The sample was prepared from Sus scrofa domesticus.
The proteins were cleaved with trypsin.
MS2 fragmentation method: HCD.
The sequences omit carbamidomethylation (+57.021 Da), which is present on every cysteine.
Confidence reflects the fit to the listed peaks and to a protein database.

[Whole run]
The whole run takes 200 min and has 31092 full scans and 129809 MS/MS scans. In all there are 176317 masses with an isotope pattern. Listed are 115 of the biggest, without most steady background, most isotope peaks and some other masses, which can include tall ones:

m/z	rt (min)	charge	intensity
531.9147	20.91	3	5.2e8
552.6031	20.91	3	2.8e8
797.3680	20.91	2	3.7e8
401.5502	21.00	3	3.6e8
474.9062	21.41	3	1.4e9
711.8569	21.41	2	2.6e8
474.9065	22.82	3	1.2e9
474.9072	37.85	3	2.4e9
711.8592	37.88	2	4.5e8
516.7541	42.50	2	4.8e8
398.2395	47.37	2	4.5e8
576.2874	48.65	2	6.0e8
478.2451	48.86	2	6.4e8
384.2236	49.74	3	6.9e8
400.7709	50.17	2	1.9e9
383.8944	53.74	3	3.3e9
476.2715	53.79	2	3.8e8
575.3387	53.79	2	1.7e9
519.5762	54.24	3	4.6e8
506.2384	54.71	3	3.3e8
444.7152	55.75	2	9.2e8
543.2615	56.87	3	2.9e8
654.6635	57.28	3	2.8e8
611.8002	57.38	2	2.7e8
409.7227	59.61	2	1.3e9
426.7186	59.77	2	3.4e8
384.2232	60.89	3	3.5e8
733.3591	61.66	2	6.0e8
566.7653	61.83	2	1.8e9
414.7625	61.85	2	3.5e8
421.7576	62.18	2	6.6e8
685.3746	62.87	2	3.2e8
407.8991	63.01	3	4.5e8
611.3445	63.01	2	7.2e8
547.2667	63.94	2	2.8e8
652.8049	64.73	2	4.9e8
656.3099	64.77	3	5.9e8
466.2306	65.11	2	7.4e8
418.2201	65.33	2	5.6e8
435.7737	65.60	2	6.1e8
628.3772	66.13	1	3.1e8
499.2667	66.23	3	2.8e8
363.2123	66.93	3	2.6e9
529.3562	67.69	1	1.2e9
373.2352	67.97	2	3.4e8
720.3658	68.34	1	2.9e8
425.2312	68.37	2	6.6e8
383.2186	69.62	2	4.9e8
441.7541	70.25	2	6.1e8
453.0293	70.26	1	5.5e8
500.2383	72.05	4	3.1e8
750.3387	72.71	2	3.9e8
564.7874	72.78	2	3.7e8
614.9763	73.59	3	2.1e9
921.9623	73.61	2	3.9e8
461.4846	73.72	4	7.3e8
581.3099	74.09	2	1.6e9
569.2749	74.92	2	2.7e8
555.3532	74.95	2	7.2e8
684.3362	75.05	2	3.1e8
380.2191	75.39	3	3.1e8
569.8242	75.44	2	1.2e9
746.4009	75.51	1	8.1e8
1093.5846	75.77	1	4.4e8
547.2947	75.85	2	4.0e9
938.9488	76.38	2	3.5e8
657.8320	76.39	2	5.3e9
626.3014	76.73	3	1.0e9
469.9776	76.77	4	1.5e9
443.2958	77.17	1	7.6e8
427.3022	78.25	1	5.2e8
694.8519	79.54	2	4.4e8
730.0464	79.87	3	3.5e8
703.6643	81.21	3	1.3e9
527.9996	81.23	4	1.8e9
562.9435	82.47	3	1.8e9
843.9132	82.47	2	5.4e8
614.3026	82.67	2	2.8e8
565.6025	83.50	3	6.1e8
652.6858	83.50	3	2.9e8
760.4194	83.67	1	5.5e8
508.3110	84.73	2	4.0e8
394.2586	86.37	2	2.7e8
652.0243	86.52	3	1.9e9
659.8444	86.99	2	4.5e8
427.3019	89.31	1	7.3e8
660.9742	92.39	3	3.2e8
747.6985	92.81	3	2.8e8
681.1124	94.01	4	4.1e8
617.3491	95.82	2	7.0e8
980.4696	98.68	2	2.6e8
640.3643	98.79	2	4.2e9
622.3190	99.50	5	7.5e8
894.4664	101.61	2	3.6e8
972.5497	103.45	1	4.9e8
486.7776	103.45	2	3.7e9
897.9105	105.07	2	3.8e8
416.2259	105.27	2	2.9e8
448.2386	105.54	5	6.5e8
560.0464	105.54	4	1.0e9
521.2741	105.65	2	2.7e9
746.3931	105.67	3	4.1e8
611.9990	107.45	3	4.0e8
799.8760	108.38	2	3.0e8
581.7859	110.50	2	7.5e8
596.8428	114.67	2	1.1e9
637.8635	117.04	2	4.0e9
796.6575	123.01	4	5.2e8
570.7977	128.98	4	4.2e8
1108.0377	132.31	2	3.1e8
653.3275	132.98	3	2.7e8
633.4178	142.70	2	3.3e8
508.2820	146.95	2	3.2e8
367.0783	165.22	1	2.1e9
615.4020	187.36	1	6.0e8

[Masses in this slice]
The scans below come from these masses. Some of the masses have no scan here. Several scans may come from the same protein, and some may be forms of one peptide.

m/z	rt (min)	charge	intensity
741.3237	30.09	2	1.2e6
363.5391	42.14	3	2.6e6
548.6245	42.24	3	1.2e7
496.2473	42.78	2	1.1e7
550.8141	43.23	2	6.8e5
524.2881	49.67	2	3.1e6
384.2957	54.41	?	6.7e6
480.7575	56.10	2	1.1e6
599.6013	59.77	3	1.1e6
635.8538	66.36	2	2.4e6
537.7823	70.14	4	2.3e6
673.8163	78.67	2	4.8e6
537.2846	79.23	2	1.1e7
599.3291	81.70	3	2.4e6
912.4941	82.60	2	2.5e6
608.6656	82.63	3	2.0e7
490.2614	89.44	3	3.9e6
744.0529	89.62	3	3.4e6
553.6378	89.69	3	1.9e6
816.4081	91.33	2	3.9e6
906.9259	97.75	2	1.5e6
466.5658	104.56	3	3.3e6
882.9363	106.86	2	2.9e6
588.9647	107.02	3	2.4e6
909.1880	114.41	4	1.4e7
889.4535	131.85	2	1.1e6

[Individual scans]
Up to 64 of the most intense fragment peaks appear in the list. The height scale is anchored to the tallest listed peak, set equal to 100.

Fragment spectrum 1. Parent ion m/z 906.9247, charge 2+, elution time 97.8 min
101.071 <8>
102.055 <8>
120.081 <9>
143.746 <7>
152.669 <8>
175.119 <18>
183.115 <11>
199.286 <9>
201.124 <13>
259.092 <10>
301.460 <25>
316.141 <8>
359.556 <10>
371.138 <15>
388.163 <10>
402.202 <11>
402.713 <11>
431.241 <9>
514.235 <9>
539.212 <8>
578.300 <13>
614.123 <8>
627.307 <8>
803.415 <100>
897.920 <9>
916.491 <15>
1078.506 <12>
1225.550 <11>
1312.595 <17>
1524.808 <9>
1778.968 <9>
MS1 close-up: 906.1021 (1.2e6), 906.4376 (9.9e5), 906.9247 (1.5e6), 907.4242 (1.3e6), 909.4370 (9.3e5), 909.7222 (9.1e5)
Best hit: QMQLSFTSSEQELER 90%
Assigned peaks: 175.119: y1, 1312.595: y11, 371.138: b3-NH3, 1078.506: y9, 1225.550: y10, 388.163: b3, 120.081: F immonium, 897.920: precursor-H2O++, 102.055: E immonium, 101.071: a1

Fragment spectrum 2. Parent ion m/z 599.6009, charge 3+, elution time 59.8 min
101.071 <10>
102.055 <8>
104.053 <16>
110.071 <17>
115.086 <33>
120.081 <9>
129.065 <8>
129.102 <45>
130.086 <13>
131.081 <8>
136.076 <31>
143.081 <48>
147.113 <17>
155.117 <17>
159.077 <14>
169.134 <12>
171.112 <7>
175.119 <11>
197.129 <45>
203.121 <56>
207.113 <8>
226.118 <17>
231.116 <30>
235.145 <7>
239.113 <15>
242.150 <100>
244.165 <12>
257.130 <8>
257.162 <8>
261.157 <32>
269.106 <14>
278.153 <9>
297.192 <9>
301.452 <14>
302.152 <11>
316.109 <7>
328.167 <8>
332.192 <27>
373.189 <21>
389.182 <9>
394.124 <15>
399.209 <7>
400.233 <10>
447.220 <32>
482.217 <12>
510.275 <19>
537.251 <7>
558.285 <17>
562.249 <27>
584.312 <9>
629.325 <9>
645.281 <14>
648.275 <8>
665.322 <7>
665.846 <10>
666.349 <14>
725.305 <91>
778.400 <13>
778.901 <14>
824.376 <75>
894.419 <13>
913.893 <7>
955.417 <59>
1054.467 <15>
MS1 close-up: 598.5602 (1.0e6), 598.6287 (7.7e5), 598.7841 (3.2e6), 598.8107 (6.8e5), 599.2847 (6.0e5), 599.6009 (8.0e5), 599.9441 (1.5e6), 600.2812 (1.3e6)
Best hit: MHVNYQETQQMQMK isolated at M+1 95%
Assigned peaks: 129.102: y1-H2O, 136.076: Y immonium, 110.071: H immonium, 147.113: y1, 104.053: M immonium, 645.281: b5, 269.106: b2, 130.086: y1-NH3, 894.419: y7, 482.217: b4, 101.071: Q immonium, 278.153: y2, 389.182: y3-NH3, 102.055: E immonium, 537.251: y4

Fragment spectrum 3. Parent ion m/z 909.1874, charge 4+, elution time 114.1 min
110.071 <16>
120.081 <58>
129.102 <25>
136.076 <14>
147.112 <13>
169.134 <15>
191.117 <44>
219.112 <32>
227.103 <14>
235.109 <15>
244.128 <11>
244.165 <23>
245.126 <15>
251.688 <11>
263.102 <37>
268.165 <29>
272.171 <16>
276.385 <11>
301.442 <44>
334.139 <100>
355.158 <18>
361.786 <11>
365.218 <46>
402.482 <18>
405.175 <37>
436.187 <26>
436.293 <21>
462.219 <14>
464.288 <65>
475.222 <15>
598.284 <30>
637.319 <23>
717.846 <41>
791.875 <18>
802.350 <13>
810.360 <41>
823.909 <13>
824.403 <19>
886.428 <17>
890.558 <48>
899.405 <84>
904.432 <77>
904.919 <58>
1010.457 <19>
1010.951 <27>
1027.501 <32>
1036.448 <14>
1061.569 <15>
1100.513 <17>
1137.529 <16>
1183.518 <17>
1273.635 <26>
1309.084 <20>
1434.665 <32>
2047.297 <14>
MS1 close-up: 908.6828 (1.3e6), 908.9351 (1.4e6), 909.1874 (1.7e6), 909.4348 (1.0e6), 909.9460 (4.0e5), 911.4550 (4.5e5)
Best hit: AFDFAPPVAVPEQKDPDPEFPTVTHPNPEEGEK isolated at M+2 90%
Assigned peaks: 334.139: b3, 899.405: y8, 904.432: y16++, 464.288: internal PPVAV, 120.081: F immonium, 365.218: internal APPV, 191.117: a2, 717.846: y13++, 263.102: internal FD, 219.112: b2, 1027.501: y28+++, 1434.665: y13, 598.284: internal PEQKD, 268.165: internal PVA, 1010.951: y18++ 13C, 129.102: y1-H2O, 1309.084: y23++, 1010.457: y18++, 355.158: internal PEQ, 1100.513: b30+++, 1137.529: y10, 110.071: H immonium, 235.109: internal FD-CO, 245.126: internal FP, 462.219: y4, 227.103: internal PE, 147.112: y1, 802.350: y7, 244.128: internal KD

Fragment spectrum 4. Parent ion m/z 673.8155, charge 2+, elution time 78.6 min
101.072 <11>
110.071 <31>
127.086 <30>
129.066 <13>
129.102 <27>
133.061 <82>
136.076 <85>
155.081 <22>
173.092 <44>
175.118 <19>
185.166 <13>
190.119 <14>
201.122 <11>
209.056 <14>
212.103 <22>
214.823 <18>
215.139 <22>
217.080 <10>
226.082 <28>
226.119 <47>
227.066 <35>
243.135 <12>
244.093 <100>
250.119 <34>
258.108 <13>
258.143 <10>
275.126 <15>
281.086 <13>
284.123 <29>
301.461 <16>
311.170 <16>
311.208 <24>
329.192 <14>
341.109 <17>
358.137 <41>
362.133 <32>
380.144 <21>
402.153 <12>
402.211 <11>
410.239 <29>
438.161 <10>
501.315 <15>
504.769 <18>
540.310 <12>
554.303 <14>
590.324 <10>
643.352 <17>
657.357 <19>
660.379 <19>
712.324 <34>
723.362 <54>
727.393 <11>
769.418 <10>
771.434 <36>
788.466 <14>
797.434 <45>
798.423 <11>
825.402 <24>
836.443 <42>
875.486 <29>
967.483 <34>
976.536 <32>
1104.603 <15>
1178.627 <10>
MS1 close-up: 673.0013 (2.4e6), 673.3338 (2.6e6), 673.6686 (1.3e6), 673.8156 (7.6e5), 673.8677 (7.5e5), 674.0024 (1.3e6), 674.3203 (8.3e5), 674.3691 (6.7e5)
Best hit: DTYMLSSTVSSR 90%
Assigned peaks: 136.076: Y immonium, 723.362: y7, 836.443: y8, 967.483: y9, 362.133: b3-H2O, 380.144: b3, 175.118: y1, 217.080: b2
Probably co-isolated: LEQTSSSLAAALR (2+), giving 243.135: b2, 501.315: y5, 875.486: y9, 976.536: y10, 1104.603: y11

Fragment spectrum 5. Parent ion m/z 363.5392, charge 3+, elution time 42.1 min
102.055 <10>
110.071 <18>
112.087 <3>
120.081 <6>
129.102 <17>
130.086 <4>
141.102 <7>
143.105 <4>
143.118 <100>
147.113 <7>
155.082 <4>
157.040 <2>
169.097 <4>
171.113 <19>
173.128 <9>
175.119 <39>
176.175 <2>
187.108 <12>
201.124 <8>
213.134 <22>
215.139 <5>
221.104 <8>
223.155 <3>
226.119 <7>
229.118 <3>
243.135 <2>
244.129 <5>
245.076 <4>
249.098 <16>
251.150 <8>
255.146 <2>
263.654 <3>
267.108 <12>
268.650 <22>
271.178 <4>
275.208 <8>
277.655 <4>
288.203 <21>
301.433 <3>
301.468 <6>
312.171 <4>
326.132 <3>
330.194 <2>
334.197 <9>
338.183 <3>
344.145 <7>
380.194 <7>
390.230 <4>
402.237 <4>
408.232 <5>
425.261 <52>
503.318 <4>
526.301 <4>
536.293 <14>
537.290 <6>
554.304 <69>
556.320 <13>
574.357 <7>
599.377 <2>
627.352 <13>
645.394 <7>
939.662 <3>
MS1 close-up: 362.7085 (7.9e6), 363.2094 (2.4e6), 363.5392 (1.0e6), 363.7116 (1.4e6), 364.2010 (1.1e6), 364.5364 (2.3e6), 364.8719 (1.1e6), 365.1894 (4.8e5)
Best hit: VEDVAALDKK isolated at M+1 90%
Assigned peaks: 129.102: y1-H2O, 187.108: y3-NH3++, 102.055: E immonium, 275.208: y2, 201.124: a2, 574.357: y5, 645.394: y6, 344.145: b3, 147.113: y1, 390.230: y3, 130.086: y1-NH3, 503.318: y4, 326.132: b3-H2O, 229.118: b2

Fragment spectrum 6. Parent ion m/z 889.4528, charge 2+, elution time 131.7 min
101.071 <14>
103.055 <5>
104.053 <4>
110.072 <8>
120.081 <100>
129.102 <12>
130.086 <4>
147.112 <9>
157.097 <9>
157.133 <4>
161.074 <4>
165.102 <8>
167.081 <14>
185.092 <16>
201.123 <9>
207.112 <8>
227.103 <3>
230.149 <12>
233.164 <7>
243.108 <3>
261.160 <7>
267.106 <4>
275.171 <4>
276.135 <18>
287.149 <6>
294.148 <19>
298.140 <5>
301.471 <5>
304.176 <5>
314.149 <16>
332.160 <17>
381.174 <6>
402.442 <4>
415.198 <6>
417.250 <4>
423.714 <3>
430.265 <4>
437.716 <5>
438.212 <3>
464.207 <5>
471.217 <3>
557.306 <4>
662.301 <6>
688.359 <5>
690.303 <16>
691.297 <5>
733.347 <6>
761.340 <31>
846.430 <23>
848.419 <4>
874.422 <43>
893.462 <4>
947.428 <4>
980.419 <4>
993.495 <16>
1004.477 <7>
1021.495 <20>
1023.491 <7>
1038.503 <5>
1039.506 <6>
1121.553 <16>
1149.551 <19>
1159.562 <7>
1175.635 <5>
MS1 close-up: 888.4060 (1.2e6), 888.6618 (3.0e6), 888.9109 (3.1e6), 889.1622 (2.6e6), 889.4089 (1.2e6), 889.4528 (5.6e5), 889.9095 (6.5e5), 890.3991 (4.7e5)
Best hit: DIQNMNFLLNAEVQK isolated at M+1 60% or APM(ox)YKRVMPNGEIQK 5%
Assigned peaks for the leading candidate: 120.081: F immonium, 101.071: Q immonium, 129.102: y1-H2O, 201.123: a2, 147.112: y1, 688.359: y6, 1175.635: y10, 130.086: y1-NH3, 104.053: M immonium, 275.171: y2, 471.217: b4

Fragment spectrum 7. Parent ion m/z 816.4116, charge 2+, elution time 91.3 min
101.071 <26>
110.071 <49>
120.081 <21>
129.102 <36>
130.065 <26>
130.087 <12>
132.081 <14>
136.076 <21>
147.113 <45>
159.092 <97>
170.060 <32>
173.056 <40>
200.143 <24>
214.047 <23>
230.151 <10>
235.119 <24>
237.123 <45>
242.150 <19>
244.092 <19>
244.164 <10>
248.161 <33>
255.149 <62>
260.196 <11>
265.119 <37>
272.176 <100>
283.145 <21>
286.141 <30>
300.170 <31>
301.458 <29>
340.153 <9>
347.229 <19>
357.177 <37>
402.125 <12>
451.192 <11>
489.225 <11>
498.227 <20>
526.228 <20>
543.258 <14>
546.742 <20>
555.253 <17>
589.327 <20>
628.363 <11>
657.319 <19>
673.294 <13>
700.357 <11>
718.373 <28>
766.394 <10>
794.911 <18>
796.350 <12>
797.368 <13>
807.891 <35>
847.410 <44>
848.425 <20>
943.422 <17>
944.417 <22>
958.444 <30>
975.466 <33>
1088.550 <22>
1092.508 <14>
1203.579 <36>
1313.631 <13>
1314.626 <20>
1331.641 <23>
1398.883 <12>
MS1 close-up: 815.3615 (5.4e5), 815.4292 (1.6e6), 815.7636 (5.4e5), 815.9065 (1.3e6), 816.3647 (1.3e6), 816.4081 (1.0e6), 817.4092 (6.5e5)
Best hit: WLQDLQEENQSLK isolated at M+1 99%
Assigned peaks: 272.176: a2, 159.092: W immonium, 147.113: y1, 847.410: y7, 357.177: internal LQD, 129.102: y1-H2O, 1203.579: y10, 975.466: y8, 300.170: b2, 958.444: y8-NH3, 718.373: y6, 101.071: Q immonium, 1331.641: y11, 1088.550: y9, 589.327: y5, 526.228: b4-NH3, 1314.626: y11-NH3, 347.229: y3, 244.092: internal QD, 657.319: y11-H2O++, 242.150: internal LQ, 543.258: b4, 1313.631: y11-H2O, 130.087: y1-NH3, 260.196: y2, 700.357: y6-H2O, 766.394: b6-H2O

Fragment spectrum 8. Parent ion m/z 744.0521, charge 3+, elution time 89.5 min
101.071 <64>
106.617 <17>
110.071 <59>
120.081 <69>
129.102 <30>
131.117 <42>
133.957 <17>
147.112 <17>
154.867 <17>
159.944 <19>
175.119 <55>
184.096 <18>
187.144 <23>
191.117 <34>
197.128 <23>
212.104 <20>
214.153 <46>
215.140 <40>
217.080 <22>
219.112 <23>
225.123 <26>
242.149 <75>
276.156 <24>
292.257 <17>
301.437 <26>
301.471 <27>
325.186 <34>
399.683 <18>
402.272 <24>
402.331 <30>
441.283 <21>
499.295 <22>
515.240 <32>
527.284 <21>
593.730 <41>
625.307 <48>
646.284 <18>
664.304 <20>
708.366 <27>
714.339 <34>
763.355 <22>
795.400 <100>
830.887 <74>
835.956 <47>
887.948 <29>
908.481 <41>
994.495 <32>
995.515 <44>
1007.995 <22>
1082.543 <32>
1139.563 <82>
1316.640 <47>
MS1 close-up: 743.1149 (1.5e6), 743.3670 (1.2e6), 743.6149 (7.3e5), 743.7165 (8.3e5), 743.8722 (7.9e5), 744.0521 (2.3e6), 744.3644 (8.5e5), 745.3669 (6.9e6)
Best hit: LQTLISEQPNKDVVEQMEK isolated at M+1 90%
Assigned peaks: 242.149: b2, 830.887: y14++, 101.071: Q immonium, 1316.640: y11, 214.153: a2, 325.186: b3-H2O, 714.339: y12-NH3++, 994.495: y17++, 129.102: y1-H2O, 225.123: b2-NH3, 276.156: y2, 763.355: y6, 664.304: y5, 646.284: y5-H2O, 147.112: y1

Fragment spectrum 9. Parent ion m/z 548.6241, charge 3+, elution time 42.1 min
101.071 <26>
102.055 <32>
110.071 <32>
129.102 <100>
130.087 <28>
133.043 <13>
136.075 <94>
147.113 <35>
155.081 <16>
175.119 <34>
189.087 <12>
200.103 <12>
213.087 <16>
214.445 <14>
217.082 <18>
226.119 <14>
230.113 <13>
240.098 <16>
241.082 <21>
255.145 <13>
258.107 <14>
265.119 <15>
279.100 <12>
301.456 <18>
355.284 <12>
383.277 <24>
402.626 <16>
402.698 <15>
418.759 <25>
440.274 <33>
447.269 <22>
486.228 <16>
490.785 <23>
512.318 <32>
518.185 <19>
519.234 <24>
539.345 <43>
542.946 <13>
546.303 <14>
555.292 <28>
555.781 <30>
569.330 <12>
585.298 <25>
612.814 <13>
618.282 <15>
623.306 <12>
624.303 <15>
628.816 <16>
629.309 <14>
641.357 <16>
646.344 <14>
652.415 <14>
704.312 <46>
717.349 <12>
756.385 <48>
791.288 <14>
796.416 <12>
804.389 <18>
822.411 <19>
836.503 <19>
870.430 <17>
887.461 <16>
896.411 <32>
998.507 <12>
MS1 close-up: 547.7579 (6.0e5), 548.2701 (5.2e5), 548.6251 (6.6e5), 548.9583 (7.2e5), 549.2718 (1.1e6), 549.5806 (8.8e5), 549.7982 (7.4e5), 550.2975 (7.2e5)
Best hit: RLLEEDNKEELQK 99%
Assigned peaks: 129.102: y1-H2O, 756.385: b6, 147.113: y1, 102.055: E immonium, 512.318: b4, 555.781: b9-NH3++, 130.087: y1-NH3, 101.071: Q immonium, 383.277: b3, 870.430: b7, 641.357: b5, 628.816: b10++, 629.309: y5-NH3, 646.344: y5, 542.946: precursor-NH3+++, 355.284: a3

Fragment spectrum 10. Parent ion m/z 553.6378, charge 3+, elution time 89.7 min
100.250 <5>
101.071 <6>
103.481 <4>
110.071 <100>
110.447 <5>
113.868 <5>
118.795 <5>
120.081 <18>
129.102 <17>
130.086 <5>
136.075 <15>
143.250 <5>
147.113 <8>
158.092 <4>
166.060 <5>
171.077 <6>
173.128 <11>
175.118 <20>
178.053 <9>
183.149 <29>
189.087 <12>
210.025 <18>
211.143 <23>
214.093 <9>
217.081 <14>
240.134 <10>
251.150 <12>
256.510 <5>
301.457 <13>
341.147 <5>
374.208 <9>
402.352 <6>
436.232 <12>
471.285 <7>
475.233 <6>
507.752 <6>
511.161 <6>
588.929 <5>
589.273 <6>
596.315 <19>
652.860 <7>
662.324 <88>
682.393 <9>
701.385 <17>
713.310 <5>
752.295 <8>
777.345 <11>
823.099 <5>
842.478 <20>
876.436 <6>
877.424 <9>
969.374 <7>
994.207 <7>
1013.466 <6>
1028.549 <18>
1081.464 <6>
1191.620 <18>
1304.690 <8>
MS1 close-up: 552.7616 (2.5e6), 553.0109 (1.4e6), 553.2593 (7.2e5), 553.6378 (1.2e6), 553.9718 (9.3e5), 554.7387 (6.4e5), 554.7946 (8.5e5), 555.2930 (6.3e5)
Best hit: GSIPLYWSQRPNLK 99%
Assigned peaks: 842.478: y7, 596.315: y9++, 1028.549: y8, 1191.620: y9, 701.385: y11++, 129.102: y1-H2O, 136.075: Y immonium, 240.134: b3-H2O, 374.208: internal PLY, 147.113: y1, 1304.690: y10, 652.860: y10++, 471.285: y4, 101.071: Q immonium, 130.086: y1-NH3

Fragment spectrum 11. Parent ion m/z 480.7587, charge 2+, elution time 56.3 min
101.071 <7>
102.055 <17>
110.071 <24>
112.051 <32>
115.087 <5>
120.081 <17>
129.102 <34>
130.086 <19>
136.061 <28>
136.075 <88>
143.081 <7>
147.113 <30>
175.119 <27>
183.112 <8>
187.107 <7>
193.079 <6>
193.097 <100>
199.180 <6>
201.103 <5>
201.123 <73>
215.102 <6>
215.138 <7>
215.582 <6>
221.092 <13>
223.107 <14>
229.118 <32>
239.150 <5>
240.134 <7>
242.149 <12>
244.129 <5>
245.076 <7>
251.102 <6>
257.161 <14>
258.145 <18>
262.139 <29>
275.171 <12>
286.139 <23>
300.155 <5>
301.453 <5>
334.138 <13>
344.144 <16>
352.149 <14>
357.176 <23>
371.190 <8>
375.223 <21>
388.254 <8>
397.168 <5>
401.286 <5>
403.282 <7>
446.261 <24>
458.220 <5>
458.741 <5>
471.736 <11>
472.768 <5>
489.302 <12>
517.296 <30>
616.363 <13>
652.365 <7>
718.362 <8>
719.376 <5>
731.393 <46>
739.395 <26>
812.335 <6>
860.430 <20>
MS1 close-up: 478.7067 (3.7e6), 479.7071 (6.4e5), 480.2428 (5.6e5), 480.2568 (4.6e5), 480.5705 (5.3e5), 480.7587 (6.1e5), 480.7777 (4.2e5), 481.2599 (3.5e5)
Best hit: VEDVAALDK isolated at M+1 99%
Assigned peaks: 201.123: a2, 731.393: y7, 129.102: y1-H2O, 229.118: b2, 147.113: y1, 517.296: y5, 262.139: y2, 446.261: y4, 357.176: internal DVAA, 286.139: internal DVA, 375.223: y3, 860.430: y8, 130.086: y1-NH3, 102.055: E immonium, 344.144: b3, 616.363: y6, 242.149: internal VAA, 371.190: internal AALD, 300.155: internal ALD, 244.129: y2-H2O

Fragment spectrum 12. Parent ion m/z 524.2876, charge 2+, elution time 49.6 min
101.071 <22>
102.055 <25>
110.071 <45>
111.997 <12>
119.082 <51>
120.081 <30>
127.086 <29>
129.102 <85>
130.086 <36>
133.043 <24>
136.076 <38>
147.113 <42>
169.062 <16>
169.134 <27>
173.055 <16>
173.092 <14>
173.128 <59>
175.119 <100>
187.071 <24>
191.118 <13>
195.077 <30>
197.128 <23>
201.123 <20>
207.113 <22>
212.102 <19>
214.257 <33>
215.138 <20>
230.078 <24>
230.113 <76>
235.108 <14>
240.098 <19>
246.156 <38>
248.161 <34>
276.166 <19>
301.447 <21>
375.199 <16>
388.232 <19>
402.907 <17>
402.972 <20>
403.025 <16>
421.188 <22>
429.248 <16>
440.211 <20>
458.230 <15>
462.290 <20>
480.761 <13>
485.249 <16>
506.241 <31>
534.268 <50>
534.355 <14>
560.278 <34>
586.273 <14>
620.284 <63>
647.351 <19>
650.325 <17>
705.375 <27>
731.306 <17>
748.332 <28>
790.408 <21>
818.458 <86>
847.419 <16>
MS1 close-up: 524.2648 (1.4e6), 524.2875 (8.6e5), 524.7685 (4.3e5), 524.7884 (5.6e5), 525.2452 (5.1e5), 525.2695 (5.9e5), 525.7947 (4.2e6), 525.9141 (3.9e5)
Best hit: TQLNETLTK 99%
Assigned peaks: 818.458: y7, 129.102: y1-H2O, 230.113: b2, 147.113: y1, 130.086: y1-NH3, 248.161: y2, 705.375: y6, 102.055: E immonium, 101.071: Q immonium, 440.211: b4-NH3, 462.290: y4, 212.102: b2-H2O

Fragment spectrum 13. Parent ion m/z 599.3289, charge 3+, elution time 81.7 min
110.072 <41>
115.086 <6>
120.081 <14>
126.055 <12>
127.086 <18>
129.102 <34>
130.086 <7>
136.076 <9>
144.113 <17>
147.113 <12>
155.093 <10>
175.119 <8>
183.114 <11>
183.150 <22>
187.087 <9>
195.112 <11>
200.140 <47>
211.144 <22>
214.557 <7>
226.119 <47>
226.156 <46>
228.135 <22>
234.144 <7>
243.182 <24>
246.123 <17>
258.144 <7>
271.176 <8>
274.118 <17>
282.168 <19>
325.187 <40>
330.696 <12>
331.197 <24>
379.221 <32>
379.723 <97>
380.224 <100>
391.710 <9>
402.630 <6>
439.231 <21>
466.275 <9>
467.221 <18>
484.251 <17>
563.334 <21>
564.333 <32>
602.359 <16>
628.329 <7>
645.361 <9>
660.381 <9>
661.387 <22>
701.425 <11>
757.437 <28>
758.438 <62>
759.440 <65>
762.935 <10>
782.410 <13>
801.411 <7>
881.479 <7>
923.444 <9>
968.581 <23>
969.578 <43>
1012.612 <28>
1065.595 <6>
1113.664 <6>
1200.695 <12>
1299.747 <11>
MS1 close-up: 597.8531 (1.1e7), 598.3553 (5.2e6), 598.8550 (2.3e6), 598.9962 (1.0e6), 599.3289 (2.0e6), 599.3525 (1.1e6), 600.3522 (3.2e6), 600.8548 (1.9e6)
Best hit: SNKGELTALVHQLQEK isolated at M+1 90%
Assigned peaks: 110.072: H immonium, 129.102: y1-H2O, 782.410: y6, 147.113: y1, 391.710: y6++, 645.361: y5, 628.329: y5-NH3, 801.411: b8, 258.144: y2-H2O, 130.086: y1-NH3, 881.479: y7, 1065.595: y9

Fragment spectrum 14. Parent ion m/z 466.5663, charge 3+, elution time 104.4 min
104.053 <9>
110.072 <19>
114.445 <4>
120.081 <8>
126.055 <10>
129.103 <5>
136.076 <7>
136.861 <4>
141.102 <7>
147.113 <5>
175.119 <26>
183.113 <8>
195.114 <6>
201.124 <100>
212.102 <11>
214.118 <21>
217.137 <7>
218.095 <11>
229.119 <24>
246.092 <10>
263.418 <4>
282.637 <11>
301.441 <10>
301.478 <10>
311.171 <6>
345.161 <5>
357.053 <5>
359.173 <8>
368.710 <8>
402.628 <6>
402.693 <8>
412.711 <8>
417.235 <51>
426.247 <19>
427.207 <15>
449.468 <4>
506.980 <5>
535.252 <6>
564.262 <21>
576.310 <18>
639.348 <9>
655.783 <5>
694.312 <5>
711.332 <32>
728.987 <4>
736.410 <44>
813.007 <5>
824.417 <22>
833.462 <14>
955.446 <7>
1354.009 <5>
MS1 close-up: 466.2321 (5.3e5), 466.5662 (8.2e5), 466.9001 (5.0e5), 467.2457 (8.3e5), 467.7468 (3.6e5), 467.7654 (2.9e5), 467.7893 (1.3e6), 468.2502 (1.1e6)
Best hit: DLVNMLFHHDR isolated at M+1 99%
Assigned peaks: 201.124: a2, 711.332: y5, 175.119: y1, 229.119: b2, 824.417: y6, 564.262: y4, 214.118: internal VN, 110.072: H immonium, 427.207: y3, 282.637: y4++, 218.095: internal NM-CO, 246.092: internal NM, 104.053: M immonium, 412.711: y6++, 120.081: F immonium, 359.173: internal NML, 955.446: y7, 535.252: y8++, 694.312: y5-NH3, 345.161: internal VNM

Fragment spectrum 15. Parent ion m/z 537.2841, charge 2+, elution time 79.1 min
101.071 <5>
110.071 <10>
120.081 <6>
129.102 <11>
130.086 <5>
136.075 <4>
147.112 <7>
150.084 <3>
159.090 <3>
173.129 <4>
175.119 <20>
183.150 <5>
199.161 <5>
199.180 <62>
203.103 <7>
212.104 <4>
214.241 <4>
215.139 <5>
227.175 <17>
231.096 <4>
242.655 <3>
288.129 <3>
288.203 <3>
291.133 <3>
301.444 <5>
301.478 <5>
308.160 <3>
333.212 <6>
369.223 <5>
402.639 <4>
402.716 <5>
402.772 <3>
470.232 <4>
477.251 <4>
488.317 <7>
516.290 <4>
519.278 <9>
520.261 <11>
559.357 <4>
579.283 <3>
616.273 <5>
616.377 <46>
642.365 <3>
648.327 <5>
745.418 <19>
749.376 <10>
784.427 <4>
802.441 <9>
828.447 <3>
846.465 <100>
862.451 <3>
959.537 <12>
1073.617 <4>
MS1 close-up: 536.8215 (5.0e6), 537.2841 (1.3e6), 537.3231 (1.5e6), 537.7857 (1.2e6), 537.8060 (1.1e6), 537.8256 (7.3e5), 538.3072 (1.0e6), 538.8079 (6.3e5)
Best hit: NPLTWESVK 90%
Assigned peaks: 959.537: y8, 129.102: y1-H2O, 749.376: y6, 147.112: y1, 333.212: y3, 648.327: y5, 130.086: y1-NH3, 212.104: b2, 862.451: y7, 308.160: b3-NH3, 159.090: W immonium

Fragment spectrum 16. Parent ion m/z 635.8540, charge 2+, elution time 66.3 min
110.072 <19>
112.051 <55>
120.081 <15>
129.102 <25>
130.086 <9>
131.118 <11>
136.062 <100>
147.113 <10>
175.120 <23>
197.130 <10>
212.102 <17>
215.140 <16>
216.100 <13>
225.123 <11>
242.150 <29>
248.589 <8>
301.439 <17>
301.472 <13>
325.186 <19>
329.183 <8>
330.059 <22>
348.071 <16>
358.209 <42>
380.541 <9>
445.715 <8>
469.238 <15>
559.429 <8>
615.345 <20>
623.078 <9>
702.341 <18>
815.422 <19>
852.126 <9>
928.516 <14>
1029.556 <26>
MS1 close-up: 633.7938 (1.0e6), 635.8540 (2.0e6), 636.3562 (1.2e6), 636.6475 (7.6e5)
Best hit: LQTLISEQPNK 99%
Assigned peaks: 358.209: y3, 242.150: b2, 1029.556: y9, 129.102: y1-H2O, 325.186: b3-H2O, 815.422: y7, 702.341: y6, 469.238: y4-NH3, 928.516: y8, 225.123: b2-NH3, 147.113: y1, 130.086: y1-NH3

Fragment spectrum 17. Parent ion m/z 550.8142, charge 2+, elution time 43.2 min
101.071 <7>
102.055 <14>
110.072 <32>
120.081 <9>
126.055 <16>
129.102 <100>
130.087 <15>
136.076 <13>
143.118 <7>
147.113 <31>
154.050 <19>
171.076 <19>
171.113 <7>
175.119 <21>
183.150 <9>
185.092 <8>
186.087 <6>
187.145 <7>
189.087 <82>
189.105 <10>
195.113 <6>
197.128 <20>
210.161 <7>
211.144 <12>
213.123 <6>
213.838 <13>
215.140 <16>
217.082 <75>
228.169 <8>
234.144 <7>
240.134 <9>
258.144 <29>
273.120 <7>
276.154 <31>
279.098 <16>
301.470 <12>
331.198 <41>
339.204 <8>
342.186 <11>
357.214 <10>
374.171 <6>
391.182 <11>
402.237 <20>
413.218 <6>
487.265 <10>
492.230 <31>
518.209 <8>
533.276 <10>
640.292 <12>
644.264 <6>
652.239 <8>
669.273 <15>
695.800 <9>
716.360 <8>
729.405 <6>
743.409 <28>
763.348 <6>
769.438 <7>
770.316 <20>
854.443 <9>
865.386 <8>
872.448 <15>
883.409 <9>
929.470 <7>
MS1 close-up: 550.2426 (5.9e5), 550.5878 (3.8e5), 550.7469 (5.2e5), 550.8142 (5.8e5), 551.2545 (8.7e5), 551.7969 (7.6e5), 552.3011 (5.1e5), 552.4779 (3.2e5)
Best hit: KVEPLMAPSK isolated at M+1 99%
Assigned peaks: 129.102: y1-H2O, 331.198: y3, 147.113: y1, 743.409: y7, 402.237: y4, 130.087: y1-NH3, 872.448: y8, 102.055: E immonium, 211.144: b2-NH3, 342.186: internal PLM, 533.276: y5, 357.214: b3, 854.443: y8-H2O, 339.204: b3-H2O, 228.169: b2, 769.438: b7, 234.144: y2, 210.161: b2-H2O

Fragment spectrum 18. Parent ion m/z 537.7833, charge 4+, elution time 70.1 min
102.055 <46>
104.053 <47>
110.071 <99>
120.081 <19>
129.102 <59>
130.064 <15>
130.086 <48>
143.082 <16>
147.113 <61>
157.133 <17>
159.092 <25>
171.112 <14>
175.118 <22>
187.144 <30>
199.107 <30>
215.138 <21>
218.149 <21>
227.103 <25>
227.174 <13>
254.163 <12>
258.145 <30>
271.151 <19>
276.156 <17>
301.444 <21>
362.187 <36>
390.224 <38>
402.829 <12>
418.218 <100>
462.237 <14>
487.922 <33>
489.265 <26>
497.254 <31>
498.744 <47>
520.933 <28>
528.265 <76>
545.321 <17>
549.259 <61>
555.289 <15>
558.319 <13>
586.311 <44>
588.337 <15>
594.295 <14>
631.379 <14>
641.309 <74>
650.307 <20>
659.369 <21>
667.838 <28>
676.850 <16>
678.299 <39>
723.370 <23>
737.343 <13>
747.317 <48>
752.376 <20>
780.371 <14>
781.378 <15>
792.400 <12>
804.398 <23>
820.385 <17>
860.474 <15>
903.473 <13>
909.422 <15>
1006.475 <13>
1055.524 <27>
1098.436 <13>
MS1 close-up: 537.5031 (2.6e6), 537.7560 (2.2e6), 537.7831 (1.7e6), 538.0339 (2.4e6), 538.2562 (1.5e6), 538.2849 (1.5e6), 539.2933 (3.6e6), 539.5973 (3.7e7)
Best hit: RINMAHLCIVGSHAVN(deam)GVAK 95%
Assigned peaks: 110.071: H immonium, 147.113: y1, 129.102: y1-H2O, 130.086: y1-NH3, 104.053: M immonium, 498.744: b8++, 586.311: b5, 362.187: b6++, 497.254: b13+++, 258.145: b4++, 520.933: b14+++, 667.838: b12-H2O++, 489.265: y5, 723.370: b6, 218.149: y2, 659.369: y7, 676.850: b12++, 588.337: y6, 555.289: b9++, 558.319: a5

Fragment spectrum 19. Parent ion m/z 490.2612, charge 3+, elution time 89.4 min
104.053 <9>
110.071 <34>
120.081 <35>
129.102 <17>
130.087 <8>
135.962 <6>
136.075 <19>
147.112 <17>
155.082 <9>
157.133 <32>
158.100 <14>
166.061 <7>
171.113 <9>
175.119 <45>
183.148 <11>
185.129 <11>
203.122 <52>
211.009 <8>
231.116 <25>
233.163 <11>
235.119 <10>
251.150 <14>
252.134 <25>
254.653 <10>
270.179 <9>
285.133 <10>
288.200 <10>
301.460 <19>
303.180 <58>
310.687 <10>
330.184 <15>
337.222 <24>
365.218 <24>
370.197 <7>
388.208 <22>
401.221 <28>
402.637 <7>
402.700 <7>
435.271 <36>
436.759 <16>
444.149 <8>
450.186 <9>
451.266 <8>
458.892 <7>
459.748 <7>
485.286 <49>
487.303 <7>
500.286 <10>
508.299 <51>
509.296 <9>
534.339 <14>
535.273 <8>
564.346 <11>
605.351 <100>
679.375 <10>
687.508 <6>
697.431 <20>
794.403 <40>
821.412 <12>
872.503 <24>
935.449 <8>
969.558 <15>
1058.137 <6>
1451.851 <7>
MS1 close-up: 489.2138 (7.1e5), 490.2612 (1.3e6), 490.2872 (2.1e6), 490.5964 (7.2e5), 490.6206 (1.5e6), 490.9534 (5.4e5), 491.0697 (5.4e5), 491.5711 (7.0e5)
Best hit: LHHFLGDDVFLR 99%
Assigned peaks: 175.119: y1, 435.271: y3, 120.081: F immonium, 110.071: H immonium, 388.208: b3, 251.150: b2, 534.339: y4, 821.412: y7, 288.200: y2, 535.273: b4, 370.197: b3-H2O, 402.700: y7-NH3++

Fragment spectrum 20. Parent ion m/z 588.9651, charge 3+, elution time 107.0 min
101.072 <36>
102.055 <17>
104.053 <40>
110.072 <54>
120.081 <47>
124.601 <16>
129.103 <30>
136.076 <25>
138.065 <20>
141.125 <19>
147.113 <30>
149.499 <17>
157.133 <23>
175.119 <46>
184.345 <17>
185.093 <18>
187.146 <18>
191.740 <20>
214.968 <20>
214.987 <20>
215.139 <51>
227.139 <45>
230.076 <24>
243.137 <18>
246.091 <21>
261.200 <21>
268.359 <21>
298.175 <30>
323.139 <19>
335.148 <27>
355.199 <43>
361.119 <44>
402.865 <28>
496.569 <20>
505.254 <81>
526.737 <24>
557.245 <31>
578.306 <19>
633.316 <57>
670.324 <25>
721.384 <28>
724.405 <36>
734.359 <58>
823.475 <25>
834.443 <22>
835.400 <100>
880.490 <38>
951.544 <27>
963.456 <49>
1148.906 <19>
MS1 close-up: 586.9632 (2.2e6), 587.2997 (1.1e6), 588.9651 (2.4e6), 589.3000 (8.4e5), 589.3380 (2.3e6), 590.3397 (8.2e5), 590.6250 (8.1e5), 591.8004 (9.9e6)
Best hit: MNDLTIIQTTQGLCR isolated at M+1 99%
Assigned peaks: 835.400: y7, 505.254: y4, 734.359: y6, 633.316: y5, 963.456: y8, 175.119: y1, 361.119: b3, 104.053: M immonium, 101.072: Q immonium, 557.245: b5-H2O, 335.148: y2, 670.324: b6-H2O, 246.091: b2

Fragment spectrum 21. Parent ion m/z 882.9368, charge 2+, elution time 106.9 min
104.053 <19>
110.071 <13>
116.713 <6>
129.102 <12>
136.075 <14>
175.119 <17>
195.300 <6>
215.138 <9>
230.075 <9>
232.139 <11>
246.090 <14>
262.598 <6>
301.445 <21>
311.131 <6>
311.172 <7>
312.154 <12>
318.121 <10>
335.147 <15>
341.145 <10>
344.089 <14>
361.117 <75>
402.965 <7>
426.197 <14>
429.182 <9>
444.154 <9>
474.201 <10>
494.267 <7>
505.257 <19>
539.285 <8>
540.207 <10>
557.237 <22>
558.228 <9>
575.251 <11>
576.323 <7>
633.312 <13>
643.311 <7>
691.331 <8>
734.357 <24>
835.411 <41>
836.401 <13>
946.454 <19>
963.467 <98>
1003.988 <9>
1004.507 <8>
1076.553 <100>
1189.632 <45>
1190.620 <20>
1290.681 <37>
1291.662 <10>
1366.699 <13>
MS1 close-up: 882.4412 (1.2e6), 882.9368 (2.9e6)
Best hit: MNDLTIIQTTQGLCR isolated at M+1 90%
Assigned peaks: 1076.553: y9, 963.467: y8, 361.117: b3, 1189.632: y10, 835.411: y7, 1290.681: y11, 734.357: y6, 557.237: b5-H2O, 104.053: M immonium, 505.257: y4, 175.119: y1, 335.147: y2, 344.089: b3-NH3, 246.090: b2, 633.312: y5, 575.251: b5, 318.121: y2-NH3, 474.201: b4, 230.075: internal ND, 558.228: b5-NH3, 215.138: internal LT

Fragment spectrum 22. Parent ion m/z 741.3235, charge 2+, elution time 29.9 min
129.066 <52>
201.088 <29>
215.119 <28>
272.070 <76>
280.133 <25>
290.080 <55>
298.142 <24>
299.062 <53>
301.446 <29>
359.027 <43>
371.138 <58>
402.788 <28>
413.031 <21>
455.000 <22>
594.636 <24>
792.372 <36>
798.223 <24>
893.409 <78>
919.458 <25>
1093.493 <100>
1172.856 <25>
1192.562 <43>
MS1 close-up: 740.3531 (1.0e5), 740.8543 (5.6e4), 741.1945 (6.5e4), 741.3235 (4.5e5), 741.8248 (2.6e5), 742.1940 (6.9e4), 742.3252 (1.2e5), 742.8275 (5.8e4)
Best hit: ECVAETSNSEEVK 90%
Assigned peaks: 1093.493: y10, 893.409: y8, 272.070: b2-H2O, 371.138: b3-H2O, 290.080: b2, 1192.562: y11, 792.372: y7, 201.088: internal AE

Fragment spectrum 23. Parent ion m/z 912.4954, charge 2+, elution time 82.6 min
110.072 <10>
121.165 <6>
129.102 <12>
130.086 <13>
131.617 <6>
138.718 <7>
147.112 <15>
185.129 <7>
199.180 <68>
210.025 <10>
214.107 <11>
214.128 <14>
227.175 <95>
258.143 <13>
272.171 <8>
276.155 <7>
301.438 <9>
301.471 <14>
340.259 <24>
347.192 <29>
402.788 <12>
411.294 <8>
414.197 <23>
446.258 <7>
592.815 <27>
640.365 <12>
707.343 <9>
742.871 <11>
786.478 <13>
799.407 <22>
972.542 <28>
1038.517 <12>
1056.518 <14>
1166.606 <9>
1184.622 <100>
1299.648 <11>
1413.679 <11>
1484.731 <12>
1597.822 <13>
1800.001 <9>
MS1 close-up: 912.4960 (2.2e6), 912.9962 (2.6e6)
Best hit: IILANDPDADRLAVAEK 99%
Assigned peaks: 1184.622: y11, 227.175: b2, 199.180: a2, 347.192: y3, 972.542: y9, 592.815: y11++, 340.259: b3, 414.197: internal LAND, 799.407: y15++, 147.112: y1, 786.478: y7, 258.143: y2-H2O, 130.086: y1-NH3, 1597.822: y15, 1038.517: b10, 129.102: y1-H2O, 640.365: b6, 1484.731: y14, 1299.648: y12, 1413.679: y13, 742.871: y14++, 1166.606: y11-H2O, 707.343: y13++, 411.294: b4, 276.155: y2, 446.258: y4, 185.129: internal LA

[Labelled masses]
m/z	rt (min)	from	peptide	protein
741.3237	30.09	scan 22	ECVAETSNSEEVK	KTN1
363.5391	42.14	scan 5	VEDVAALDKK isolated at M+1	Alpha-1,4 glucan phosphorylase (A0A4X1SEW9)
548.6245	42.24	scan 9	RLLEEDNKEELQK	PGM2
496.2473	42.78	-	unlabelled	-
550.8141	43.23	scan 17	KVEPLMAPSK isolated at M+1	KTN1
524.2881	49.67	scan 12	TQLNETLTK	KTN1
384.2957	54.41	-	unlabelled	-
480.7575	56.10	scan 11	VEDVAALDK isolated at M+1	Alpha-1,4 glucan phosphorylase (A0A4X1SEW9)
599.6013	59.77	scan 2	MHVNYQETQQMQMK isolated at M+1	KTN1
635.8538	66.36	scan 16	LQTLISEQPNK	KTN1
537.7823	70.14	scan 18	RINMAHLCIVGSHAVN(deam)GVAK	Alpha-1,4 glucan phosphorylase (A0A4X1SEW9)
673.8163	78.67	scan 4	DTYMLSSTVSSR	PGM2
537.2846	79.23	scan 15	NPLTWESVK	PGM2
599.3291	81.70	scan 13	SNKGELTALVHQLQEK isolated at M+1	KTN1
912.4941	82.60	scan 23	IILANDPDADRLAVAEK	PGM2
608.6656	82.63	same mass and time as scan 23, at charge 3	IILANDPDADRLAVAEK	PGM2
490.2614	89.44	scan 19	LHHFLGDDVFLR	Alpha-1,4 glucan phosphorylase (A0A4X1SEW9)
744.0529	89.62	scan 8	LQTLISEQPNKDVVEQMEK isolated at M+1	KTN1
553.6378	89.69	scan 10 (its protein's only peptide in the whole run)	GSIPLYWSQRPNLK	SACM1L (rests on one peptide)
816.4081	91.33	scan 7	WLQDLQEENQSLK isolated at M+1	KTN1
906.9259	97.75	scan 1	QMQLSFTSSEQELER	KTN1
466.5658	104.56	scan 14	DLVNMLFHHDR isolated at M+1	Alpha-1,4 glucan phosphorylase (A0A4X1SEW9)
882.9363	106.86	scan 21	MNDLTIIQTTQGLCR isolated at M+1	PGM2
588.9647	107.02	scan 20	MNDLTIIQTTQGLCR isolated at M+1	PGM2
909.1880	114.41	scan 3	AFDFAPPVAVPEQKDPDPEFPTVTHPNPEEGEK isolated at M+2	PGM2
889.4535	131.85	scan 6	DIQNMNFLLNAEVQK isolated at M+1 (uncertain)	KTN1, if the peptide is right

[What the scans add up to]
- Scans 1, 2, 7, 8, 12, 13, 16, 17 and 22: 9 peptides of Kinectin 1 (KTN1, A0A4X1W7P8). These scans cover residues 180-189, 322-337, 394-407, 717-735, 896-908, 1104-1116, 1177-1191 and 1260-1268 of its 1380 residues. Scan 6 may belong here too.
- Scans 3, 4, 9, 15, 20, 21 and 23: 6 peptides of Phosphoglucomutase 2 (PGM2, A0A4X1V2W4). These scans cover residues 40-61, 85-99, 281-313, 329-345 and 383-394 of its 624 residues.
- Scans 5, 11, 14, 18 and 19: 5 peptides of Alpha-1,4 glucan phosphorylase (A0A4X1SEW9). These scans cover residues 439-458, 522-533, 716-725 and 761-771 of its 888 residues.